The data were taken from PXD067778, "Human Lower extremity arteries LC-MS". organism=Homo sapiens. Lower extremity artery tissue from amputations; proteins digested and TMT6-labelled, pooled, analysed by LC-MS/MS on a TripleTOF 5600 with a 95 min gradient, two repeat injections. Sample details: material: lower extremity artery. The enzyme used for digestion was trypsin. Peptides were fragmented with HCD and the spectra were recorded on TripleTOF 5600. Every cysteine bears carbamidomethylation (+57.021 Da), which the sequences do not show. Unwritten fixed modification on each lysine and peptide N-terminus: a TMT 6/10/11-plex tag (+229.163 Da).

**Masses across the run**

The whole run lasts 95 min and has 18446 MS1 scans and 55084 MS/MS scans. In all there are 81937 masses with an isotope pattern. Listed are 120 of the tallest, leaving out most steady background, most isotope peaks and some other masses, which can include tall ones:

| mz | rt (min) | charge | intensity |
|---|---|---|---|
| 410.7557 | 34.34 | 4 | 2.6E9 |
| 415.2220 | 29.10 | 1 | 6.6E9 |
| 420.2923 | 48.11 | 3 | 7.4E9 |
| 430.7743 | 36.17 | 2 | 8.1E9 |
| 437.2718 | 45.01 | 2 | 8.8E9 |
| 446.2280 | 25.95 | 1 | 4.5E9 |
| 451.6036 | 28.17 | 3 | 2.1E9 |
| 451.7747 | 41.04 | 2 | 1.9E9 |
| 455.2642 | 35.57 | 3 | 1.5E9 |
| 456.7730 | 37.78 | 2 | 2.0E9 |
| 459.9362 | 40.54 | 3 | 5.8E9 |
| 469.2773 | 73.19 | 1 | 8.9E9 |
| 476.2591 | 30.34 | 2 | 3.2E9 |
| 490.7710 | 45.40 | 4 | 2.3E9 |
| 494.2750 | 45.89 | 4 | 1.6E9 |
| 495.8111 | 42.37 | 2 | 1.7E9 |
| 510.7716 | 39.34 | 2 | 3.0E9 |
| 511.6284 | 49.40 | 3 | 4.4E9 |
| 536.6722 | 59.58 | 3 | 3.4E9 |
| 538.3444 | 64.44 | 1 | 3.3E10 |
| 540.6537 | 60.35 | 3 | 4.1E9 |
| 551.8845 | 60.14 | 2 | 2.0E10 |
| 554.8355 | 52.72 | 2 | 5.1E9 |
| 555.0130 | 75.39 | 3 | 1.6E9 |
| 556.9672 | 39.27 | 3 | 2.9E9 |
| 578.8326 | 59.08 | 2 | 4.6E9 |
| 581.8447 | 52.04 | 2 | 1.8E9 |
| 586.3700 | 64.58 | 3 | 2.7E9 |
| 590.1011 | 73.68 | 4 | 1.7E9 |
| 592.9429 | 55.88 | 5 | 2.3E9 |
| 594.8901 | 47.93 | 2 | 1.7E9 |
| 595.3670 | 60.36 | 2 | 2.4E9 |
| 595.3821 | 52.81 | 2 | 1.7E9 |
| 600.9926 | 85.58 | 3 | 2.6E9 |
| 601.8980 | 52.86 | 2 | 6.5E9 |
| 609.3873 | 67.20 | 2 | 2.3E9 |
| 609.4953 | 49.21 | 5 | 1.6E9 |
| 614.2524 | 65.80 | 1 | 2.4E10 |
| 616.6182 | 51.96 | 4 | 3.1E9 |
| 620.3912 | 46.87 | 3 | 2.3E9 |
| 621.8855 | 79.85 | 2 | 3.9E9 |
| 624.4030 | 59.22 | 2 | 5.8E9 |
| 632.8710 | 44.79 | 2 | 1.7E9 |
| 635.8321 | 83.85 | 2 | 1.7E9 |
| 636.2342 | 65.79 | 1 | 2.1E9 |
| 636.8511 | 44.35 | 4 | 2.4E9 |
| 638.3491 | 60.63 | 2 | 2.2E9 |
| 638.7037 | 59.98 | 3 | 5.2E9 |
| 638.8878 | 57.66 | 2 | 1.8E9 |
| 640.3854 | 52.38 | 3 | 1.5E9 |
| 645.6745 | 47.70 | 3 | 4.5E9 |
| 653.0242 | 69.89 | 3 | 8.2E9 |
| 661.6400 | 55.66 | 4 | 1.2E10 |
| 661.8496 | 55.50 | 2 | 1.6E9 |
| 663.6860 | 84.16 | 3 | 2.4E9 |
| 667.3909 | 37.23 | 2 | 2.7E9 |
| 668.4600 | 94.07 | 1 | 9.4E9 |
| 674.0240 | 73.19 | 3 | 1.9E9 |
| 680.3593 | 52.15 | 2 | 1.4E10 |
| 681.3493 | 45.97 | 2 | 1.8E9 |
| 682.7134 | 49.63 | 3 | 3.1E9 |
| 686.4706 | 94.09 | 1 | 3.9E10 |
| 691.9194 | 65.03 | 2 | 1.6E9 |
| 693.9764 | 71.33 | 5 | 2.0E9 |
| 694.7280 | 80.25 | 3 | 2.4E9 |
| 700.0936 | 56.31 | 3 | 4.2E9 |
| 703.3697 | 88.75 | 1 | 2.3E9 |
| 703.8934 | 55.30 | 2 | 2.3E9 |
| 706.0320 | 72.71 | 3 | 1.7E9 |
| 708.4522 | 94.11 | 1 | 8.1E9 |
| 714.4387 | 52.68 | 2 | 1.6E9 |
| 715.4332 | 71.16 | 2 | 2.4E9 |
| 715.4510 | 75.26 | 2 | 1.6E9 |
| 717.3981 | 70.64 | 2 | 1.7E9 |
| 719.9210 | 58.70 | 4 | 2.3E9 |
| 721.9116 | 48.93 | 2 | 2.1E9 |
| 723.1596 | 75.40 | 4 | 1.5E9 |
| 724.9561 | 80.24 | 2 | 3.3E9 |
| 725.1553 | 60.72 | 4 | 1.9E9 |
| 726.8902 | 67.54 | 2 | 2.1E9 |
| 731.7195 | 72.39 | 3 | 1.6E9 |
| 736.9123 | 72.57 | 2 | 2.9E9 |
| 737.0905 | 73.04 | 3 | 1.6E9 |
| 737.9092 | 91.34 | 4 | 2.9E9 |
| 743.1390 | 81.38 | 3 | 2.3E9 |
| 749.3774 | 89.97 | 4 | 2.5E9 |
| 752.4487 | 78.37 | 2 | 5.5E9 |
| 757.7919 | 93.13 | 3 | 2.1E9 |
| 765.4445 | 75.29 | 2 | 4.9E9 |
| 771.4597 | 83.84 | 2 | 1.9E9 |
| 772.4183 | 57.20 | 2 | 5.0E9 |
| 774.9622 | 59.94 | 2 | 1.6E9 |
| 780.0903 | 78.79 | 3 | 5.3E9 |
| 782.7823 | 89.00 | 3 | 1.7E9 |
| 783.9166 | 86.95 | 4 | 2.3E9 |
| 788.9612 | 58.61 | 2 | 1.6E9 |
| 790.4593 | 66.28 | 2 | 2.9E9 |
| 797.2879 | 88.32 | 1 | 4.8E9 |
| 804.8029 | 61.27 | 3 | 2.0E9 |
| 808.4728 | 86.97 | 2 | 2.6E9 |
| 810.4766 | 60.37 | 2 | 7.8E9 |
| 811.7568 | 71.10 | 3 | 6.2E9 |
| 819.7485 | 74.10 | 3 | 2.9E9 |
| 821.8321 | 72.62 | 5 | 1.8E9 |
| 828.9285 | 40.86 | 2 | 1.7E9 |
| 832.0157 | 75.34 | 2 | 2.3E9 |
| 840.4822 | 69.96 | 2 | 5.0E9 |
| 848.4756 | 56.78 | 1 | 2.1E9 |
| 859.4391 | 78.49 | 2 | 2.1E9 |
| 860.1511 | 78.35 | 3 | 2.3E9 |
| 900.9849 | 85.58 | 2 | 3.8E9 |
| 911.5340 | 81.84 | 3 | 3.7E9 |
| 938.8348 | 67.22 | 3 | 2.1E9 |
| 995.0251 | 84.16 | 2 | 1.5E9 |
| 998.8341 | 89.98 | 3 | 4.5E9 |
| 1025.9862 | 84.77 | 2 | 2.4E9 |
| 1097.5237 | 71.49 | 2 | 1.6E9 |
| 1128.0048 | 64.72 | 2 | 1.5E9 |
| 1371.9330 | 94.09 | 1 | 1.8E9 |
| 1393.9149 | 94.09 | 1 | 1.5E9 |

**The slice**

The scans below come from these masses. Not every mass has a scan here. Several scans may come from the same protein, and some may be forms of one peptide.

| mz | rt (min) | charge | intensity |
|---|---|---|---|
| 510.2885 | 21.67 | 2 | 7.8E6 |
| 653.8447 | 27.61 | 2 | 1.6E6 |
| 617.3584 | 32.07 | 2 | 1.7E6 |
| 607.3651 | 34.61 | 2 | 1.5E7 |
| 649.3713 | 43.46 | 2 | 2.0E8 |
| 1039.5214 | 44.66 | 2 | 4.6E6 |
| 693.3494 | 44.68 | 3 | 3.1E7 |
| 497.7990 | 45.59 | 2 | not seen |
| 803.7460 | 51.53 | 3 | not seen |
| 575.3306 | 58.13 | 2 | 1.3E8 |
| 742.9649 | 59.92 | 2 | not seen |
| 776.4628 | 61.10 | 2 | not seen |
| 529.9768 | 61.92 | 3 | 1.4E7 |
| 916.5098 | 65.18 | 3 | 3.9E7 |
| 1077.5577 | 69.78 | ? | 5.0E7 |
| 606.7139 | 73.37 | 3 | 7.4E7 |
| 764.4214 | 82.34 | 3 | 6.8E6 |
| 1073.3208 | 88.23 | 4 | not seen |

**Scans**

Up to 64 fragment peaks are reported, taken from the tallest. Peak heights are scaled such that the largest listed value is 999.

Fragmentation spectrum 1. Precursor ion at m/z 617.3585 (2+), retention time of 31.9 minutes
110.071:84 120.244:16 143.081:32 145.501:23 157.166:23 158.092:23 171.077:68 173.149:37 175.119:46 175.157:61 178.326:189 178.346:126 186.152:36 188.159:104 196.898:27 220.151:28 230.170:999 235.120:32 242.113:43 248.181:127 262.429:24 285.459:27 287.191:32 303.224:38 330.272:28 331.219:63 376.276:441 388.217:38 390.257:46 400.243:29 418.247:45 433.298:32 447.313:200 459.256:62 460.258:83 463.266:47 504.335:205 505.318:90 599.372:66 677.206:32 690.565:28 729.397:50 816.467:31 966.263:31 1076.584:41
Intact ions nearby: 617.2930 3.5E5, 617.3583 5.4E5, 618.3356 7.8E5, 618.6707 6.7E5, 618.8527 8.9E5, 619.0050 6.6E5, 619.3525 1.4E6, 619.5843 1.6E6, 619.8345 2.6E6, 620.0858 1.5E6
Peak labels:
230.17 intact tag
303.22 a1
331.22 b1
376.28 y1
390.26 a2
400.24 b2-18
418.25 b2
505.32 y2
729.40 b5
816.47 y5
Peptide matches: {"TSPVDEK": "less likely, 35%", "none of these": "more likely than not, 65%"}

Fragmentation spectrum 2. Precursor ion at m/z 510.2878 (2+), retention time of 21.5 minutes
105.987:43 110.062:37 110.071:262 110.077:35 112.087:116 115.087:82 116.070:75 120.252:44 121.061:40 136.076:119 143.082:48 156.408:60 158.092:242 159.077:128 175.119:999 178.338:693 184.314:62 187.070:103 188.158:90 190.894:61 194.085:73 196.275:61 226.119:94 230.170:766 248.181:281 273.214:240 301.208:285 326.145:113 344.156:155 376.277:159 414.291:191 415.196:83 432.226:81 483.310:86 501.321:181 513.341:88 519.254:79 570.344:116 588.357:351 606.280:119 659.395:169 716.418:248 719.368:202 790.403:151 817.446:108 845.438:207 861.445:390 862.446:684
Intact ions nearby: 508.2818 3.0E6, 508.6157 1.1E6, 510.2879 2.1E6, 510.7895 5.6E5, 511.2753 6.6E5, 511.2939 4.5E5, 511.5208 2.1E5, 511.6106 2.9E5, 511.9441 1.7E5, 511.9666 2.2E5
Peak labels:
112.09 imm R-17
158.09 y1-17
159.08 int(SA)
175.12 y1
187.07 int(GE)
230.17 intact tag
273.21 a1
301.21 b1
344.16 y3-17
414.29 b2
415.20 y4-17
432.23 y4
483.31 b3-18
501.32 b3
519.25 y5
570.34 b4-18
588.36 b4
606.28 y6
659.40 b5
716.42 b6
719.37 y7
Peptide matches: {"ALSSAGER": "almost certain, 99%"}

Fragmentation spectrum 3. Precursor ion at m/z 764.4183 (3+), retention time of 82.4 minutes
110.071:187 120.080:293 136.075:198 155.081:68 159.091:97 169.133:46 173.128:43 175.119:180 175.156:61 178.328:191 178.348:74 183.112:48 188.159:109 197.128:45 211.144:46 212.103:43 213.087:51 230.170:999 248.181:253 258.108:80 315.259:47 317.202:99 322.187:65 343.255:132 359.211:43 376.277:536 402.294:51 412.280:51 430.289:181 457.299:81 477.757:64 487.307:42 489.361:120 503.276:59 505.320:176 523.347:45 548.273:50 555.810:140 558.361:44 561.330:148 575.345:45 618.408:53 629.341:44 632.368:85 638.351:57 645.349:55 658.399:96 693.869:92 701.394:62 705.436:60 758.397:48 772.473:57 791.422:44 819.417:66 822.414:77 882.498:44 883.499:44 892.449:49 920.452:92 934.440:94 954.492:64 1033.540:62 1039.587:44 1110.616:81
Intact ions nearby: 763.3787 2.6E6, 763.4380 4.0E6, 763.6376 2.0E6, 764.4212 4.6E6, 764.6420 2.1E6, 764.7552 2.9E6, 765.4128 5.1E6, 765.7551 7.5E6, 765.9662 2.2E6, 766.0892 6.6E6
Peak labels: none
Peptide matches: no confident match

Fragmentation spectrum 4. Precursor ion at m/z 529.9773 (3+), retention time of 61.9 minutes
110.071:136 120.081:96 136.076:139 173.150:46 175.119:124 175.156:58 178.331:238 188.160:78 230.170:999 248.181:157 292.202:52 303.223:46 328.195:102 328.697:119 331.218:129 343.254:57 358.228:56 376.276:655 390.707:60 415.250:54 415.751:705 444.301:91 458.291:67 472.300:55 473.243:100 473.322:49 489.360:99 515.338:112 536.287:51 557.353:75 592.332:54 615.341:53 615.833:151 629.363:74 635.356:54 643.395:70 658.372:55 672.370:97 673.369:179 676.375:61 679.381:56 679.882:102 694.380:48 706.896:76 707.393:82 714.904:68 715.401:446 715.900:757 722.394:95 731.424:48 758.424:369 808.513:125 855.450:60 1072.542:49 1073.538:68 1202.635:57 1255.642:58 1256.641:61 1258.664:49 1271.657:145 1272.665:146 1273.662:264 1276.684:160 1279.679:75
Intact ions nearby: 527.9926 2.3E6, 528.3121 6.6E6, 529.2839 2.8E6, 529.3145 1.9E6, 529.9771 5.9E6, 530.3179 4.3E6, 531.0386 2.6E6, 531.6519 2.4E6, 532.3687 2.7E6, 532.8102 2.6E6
Peak labels:
136.08 imm Y
230.17 intact tag
303.22 a1
331.22 b1
376.28 y1
444.30 b2
489.36 y2
515.34 b3
643.40 b4
808.51 y5
Peptide matches: {"TIAQDYGVLK, carrying a sodium ion in place of a proton (+21.982 Da) at an undetermined site": "highly likely, 90%"}

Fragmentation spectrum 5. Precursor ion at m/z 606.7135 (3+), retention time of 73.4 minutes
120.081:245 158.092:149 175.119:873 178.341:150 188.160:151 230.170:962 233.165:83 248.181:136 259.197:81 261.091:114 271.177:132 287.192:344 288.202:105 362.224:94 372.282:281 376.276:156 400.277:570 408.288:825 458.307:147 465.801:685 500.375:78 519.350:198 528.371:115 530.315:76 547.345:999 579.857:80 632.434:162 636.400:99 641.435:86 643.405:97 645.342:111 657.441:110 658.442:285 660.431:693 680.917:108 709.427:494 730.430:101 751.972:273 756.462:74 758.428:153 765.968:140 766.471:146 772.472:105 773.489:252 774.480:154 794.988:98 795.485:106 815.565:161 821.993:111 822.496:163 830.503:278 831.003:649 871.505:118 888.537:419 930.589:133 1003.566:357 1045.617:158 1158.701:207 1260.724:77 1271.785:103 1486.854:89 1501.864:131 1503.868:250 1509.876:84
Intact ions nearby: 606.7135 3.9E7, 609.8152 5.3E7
Peak labels:
120.08 imm F
158.09 y1-17
175.12 y1
230.17 intact tag
259.20 a1
271.18 y2-17
287.19 b1
288.20 y2
372.28 a2
400.28 b2
408.29 y5^2
458.31 y4
465.80 y6^2
519.35 a3
528.37 int(KGI)
530.32 int(DKG)
547.35 b3
579.86 y8^2
632.43 a4
636.40 y9^2
645.34 int(DDKG)
660.43 b4
680.92 b8^2
709.43 b9^2
765.97 b10^2
766.47 y11^2
815.57 y5
888.54 b6
930.59 y6
1003.57 b7
1045.62 y7
1158.70 y8
1271.79 y9
Peptide matches: {"GLFIIDDKGILR": "almost certain, 99%"}

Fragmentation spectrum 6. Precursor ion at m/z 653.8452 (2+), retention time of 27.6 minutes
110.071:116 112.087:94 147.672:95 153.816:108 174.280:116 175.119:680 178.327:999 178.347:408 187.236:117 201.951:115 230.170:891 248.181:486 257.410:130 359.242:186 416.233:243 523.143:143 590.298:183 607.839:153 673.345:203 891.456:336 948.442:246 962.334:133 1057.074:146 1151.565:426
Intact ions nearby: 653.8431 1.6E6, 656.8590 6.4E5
Peak labels:
112.09 imm R-17
175.12 y1
230.17 intact tag
359.24 y3
416.23 b2
590.30 b4
673.35 b5-18
891.46 y8
948.44 b7
Peptide matches: {"ADSSTQELAR": "highly likely, 90%"}

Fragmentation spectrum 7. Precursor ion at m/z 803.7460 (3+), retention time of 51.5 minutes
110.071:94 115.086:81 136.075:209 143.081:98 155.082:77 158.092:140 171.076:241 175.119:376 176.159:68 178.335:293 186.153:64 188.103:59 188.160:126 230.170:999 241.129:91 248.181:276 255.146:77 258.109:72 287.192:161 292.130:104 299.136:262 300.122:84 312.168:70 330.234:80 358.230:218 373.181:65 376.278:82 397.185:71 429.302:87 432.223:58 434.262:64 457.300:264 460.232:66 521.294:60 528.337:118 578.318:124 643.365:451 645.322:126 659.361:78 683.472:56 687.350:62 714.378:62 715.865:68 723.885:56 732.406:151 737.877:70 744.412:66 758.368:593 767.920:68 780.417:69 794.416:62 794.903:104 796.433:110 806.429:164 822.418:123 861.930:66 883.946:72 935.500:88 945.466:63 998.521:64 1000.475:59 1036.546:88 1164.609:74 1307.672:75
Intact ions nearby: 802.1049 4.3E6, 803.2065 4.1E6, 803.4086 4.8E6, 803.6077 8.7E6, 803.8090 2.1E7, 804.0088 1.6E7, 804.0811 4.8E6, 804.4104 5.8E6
Peak labels:
136.08 imm Y
158.09 y1-17
175.12 y1
230.17 intact tag
287.19 b1
330.23 a2
358.23 b2
429.30 a3
432.22 y3
457.30 b3
528.34 b4
643.37 b5
687.35 b11^2
737.88 b12^2
744.41 b6
794.42 b13^2
822.42 y6
883.95 y14^2
935.50 y7
998.52 b8-17
1036.55 y8
1164.61 y9
Peptide matches: {"GAVADTRDTEQTLYQVQER": "almost certain, 99%"}

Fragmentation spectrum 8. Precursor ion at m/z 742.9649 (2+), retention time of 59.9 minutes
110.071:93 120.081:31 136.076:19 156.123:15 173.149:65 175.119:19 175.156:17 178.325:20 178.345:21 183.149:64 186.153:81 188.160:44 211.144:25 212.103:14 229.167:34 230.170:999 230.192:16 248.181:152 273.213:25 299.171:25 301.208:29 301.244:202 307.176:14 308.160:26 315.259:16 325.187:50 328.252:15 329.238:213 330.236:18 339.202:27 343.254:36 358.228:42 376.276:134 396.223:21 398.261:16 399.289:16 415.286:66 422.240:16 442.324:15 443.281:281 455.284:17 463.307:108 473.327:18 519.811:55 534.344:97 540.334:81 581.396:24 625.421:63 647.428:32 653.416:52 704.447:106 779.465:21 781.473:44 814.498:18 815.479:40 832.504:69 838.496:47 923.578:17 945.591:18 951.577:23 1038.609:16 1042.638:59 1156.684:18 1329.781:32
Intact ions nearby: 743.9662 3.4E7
Peak labels:
183.15 int(PI-28)
211.14 int(PI)
212.10 int(NP)
230.17 intact tag
299.17 int(IQG)
301.24 a1
325.19 int(NPI)
329.24 b1
339.20 int(PIQ)
376.28 y1
396.22 int(PIQG)
415.29 a2
443.28 b2
463.31 y2
534.34 y3
540.33 b3
625.42 a4
647.43 y4
653.42 b4
704.45 y5
781.47 b5
814.50 y6-18
815.48 y6-17
832.50 y6
838.50 b6
945.59 y7
951.58 b7
1042.64 y8
1156.68 y9
Peptide matches: {"VNPIQGLASK": "almost certain, 99%"}

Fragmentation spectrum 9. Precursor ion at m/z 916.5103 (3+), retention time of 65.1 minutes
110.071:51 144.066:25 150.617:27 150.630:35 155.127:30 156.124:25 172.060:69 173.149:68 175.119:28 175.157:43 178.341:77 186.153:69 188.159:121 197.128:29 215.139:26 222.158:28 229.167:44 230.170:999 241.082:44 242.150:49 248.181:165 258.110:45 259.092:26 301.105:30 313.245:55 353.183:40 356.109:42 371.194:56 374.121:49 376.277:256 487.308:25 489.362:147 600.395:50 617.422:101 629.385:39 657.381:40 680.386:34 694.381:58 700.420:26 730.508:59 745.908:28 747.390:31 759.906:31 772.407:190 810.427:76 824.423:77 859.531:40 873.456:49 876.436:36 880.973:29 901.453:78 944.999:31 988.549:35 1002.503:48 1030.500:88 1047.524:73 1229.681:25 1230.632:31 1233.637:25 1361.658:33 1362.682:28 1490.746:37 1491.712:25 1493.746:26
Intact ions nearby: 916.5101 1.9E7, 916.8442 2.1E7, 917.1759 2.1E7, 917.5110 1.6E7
Peak labels: none
Peptide matches: unknown

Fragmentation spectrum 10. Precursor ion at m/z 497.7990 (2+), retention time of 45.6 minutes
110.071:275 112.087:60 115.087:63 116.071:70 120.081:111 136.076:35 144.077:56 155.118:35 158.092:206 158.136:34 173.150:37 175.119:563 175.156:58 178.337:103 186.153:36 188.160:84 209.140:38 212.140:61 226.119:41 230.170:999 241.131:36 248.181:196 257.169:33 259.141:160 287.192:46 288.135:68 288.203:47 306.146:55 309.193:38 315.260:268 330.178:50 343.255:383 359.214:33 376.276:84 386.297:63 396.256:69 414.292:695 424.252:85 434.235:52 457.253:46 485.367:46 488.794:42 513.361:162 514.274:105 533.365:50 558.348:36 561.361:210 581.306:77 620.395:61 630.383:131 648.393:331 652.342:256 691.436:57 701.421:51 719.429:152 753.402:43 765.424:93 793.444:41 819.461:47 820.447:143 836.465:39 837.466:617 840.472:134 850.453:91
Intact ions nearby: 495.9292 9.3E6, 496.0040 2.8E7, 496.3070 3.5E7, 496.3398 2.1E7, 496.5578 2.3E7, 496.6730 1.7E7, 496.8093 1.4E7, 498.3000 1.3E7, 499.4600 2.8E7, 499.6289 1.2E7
Peak labels:
112.09 imm R-17
120.08 imm F
158.09 y1-17
175.12 y1
230.17 intact tag
259.14 y2-17
288.14 int(AFS-18)
306.15 int(AFS)
315.26 a1
330.18 y3-17
343.26 b1
386.30 a2
414.29 b2
434.24 y4
488.79 precursor-18^2
533.37 a3
561.36 b3
581.31 y5
620.40 a4
630.38 b4-18
648.39 b4
652.34 y6
691.44 a5
701.42 b5-18
719.43 b5
Peptide matches: {"IAFSATR": "almost certain, 99%"}

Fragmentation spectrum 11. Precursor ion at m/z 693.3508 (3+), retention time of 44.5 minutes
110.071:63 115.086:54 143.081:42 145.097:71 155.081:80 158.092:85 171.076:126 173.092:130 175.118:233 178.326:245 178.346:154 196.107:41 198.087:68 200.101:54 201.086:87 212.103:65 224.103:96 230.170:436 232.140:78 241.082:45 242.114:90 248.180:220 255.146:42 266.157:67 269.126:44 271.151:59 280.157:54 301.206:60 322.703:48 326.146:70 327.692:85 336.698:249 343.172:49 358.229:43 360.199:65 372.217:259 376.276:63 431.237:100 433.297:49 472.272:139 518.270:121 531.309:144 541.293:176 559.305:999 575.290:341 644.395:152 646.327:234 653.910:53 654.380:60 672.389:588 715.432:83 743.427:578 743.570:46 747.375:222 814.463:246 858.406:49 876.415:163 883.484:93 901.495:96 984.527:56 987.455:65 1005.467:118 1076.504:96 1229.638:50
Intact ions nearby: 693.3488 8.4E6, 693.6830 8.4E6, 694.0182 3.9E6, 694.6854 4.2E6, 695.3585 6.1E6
Peak labels:
115.09 int(AA-28)
143.08 int(AA)
145.10 int(TA-28)
155.08 int(TA-18)
158.09 y1-17
173.09 int(TA)
175.12 y1
200.10 int(AQ)
201.09 int(AE)
230.17 intact tag
232.14 y2
301.21 b1
343.17 y3-17
358.23 b2
360.20 y3
431.24 y4
472.27 b3
518.27 y5
531.31 a4
541.29 b4-18
559.31 b4
575.29 y6
644.40 a5
646.33 y7
654.38 b5-18
672.39 b5
715.43 a6
743.43 b6
747.38 y8
814.46 b7
858.41 y9-18
876.42 y9
883.48 b8-18
901.50 b8
984.53 b9-18
987.46 y10-18
1005.47 y10
1076.50 y11
Peptide matches: {"AGNSLAASTAEETAGSAQGR": "almost certain, 99%"}

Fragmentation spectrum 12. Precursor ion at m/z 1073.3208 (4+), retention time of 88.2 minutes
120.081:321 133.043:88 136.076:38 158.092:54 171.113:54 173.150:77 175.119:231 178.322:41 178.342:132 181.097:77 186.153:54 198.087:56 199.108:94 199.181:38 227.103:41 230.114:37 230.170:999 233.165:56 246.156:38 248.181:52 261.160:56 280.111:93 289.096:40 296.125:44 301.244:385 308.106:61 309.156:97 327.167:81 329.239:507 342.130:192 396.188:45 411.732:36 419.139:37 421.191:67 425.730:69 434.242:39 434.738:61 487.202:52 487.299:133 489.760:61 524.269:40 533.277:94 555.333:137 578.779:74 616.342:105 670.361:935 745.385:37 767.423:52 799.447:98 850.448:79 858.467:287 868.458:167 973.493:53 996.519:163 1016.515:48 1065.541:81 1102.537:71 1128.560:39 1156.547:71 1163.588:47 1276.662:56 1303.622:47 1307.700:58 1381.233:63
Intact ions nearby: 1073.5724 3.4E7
Peak labels:
120.08 imm F
133.04 imm C(cam)
158.09 y1-17
171.11 int(PT-28)
175.12 y1
181.10 int(PT-18)
199.11 int(PT)
227.10 int(PE)
230.11 int(TQ)
230.17 intact tag
233.17 int(FL-28)
246.16 y2
261.16 int(FL)
280.11 int(CF-28)
289.10 int(QC)
301.24 a1
308.11 int(CF)
309.16 int(PTQ-18)
327.17 int(PTQ)
329.24 b1
342.13 int(PED)
421.19 int(CFL)
487.20 int(EDLE)
487.30 y4
555.33 b3
616.34 y5
670.36 b4
745.39 y6
799.45 y13^2
850.45 b6-18
858.47 y7
868.46 b6
973.49 y8
996.52 b7
1102.54 y9
1128.56 a8
1156.55 b8
1303.62 b9
Peptide matches: {"VPEDPTQCFLLFANQTEKDIILREDLEELQAR via the M+1 peak": "about even, 55%", "VPEDPTQCFLLFAN[Deamidated]QTEKDIILREDLEELQAR": "less likely, 35%", "VPEDPTQCFLLFANQ[Deamidated]TEKDIILREDLEELQAR": "less likely, 10%"}
The 1 Da shift has two readings: isotope or deamidation.

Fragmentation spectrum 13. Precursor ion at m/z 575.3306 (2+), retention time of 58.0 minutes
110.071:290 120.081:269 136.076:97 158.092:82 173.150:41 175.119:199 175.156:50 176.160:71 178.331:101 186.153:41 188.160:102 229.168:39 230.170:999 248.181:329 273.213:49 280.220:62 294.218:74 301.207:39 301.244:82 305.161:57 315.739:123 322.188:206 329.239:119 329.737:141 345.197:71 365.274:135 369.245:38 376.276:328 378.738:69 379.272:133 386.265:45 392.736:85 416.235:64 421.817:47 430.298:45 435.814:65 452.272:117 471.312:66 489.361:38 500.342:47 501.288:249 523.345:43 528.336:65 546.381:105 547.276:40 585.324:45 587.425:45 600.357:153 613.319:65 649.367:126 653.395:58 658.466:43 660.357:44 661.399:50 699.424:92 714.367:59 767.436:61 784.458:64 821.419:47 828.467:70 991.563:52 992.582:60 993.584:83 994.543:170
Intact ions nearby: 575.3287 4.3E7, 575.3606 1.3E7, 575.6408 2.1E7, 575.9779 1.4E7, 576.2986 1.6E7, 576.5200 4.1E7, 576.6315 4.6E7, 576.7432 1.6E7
Peak labels:
120.08 imm F
158.09 y1-17
175.12 y1
230.17 intact tag
301.24 a1
305.16 y2-17
322.19 y2
329.24 b1
386.27 b2
501.29 b3
600.36 b4
649.37 y5
699.42 b5
821.42 y7
828.47 b6
Peptide matches: {"VGDVVEFR": "highly likely, 90%"}

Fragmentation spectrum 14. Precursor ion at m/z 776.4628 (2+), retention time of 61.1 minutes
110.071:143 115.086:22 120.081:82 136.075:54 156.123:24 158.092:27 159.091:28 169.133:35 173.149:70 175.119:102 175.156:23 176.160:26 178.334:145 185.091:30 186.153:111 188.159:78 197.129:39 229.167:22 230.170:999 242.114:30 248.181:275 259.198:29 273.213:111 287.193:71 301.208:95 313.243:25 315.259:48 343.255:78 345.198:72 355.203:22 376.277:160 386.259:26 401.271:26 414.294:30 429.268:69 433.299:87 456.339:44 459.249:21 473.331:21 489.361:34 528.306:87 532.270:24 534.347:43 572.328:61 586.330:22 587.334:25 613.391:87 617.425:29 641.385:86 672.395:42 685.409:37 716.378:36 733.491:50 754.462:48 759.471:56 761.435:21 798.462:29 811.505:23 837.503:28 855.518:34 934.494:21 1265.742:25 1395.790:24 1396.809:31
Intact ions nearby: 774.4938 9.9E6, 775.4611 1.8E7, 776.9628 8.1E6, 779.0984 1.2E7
Peak labels:
136.08 imm Y
230.17 intact tag
259.20 a1
287.19 b1
376.28 y1
433.30 y2
528.31 b4
534.35 y3
613.39 a5
641.39 b5
798.46 y5
837.50 b7-18
855.52 b7
1265.74 y10
Peptide matches: {"GPSGLLTYTGK": "almost certain, 99%"}

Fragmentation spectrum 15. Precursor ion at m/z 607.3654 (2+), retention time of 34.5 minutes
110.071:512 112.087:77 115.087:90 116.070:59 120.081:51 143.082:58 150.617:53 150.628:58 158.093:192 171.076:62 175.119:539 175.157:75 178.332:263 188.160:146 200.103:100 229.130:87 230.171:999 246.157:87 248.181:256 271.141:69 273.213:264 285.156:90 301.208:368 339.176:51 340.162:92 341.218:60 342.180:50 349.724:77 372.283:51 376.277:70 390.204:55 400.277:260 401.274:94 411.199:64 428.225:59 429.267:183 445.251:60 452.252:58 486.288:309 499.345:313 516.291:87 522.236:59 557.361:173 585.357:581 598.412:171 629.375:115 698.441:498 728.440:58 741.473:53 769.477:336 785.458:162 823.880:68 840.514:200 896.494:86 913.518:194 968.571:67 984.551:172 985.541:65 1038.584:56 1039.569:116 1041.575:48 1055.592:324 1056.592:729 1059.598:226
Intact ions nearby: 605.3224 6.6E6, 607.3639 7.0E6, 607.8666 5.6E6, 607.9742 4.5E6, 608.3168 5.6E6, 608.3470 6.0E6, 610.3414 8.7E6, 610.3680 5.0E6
Peak labels:
112.09 imm R-17
115.09 int(AA-28)
143.08 int(AA)
158.09 y1-17
175.12 y1
200.10 int(AQ)
229.13 y2-17
230.17 intact tag
246.16 y2
271.14 int(AAQ)
273.21 a1
285.16 int(QGV)
301.21 b1
341.22 int(GVLA)
342.18 int(AAQA)
401.27 a2
428.23 y4-17
429.27 b2
445.25 y4
486.29 b3
516.29 y5
557.36 a4
585.36 b4
629.38 y6
698.44 b5
728.44 y7
769.48 b6
785.46 y8
840.51 b7
896.49 y9-17
913.52 y9
968.57 b8
Peptide matches: {"AQGVLAAQAR": "almost certain, 99%"}

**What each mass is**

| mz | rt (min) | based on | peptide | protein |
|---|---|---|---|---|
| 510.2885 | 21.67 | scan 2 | ALSSAGER | LAMB2 |
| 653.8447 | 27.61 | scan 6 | ADSSTQELAR | SYNPO2L |
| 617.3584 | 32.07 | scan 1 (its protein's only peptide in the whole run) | TSPVDEK (only a guess) | AGT, if the peptide is right (rests on one peptide) |
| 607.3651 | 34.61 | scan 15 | AQGVLAAQAR | LAMB2 |
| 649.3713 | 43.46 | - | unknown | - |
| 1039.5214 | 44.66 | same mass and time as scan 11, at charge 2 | AGNSLAASTAEETAGSAQGR | LAMB2 |
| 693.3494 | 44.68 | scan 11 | AGNSLAASTAEETAGSAQGR | LAMB2 |
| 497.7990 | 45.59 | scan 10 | IAFSATR | C1QB |
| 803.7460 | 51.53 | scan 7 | GAVADTRDTEQTLYQVQER | LAMB2 |
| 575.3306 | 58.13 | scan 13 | VGDVVEFR | CYB5R1 |
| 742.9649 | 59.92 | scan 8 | VNPIQGLASK | COX4I1 |
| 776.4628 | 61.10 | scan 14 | GPSGLLTYTGK | CYB5R1 |
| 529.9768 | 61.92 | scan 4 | TIAQDYGVLK, carrying a sodium ion in place of a proton (+21.982 Da) at an undetermined site | PRDX1 |
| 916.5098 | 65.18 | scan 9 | unknown | - |
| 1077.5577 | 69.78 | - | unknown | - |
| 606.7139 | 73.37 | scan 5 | GLFIIDDKGILR | PRDX1 (or a close relative) |
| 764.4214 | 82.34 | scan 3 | unknown | - |
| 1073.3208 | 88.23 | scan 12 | VPEDPTQCFLLFANQTEKDIILREDLEELQAR via the M+1 peak (uncertain) | CYB5R1 |

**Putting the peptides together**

- Scans 2, 7, 11 and 15: 4 peptides of Laminin subunit beta-2 (LAMB2, P55268). These scans cover residues 1627-1645, 1652-1659, 1675-1694 and 1721-1730 of its 1798 residues.
- Scans 4 and 5: 2 peptides of Peroxiredoxin-1 (PRDX1, Q06830). These scans cover residues 111-120 and 129-140 of its 199 residues. 1 of the peptides could also come from a close relative.
- Scans 12, 13 and 14: 3 peptides of NADH-cytochrome b5 reductase 1 (CYB5R1, Q9UHQ9). These scans cover residues 140-158 and 201-232 of its 305 residues.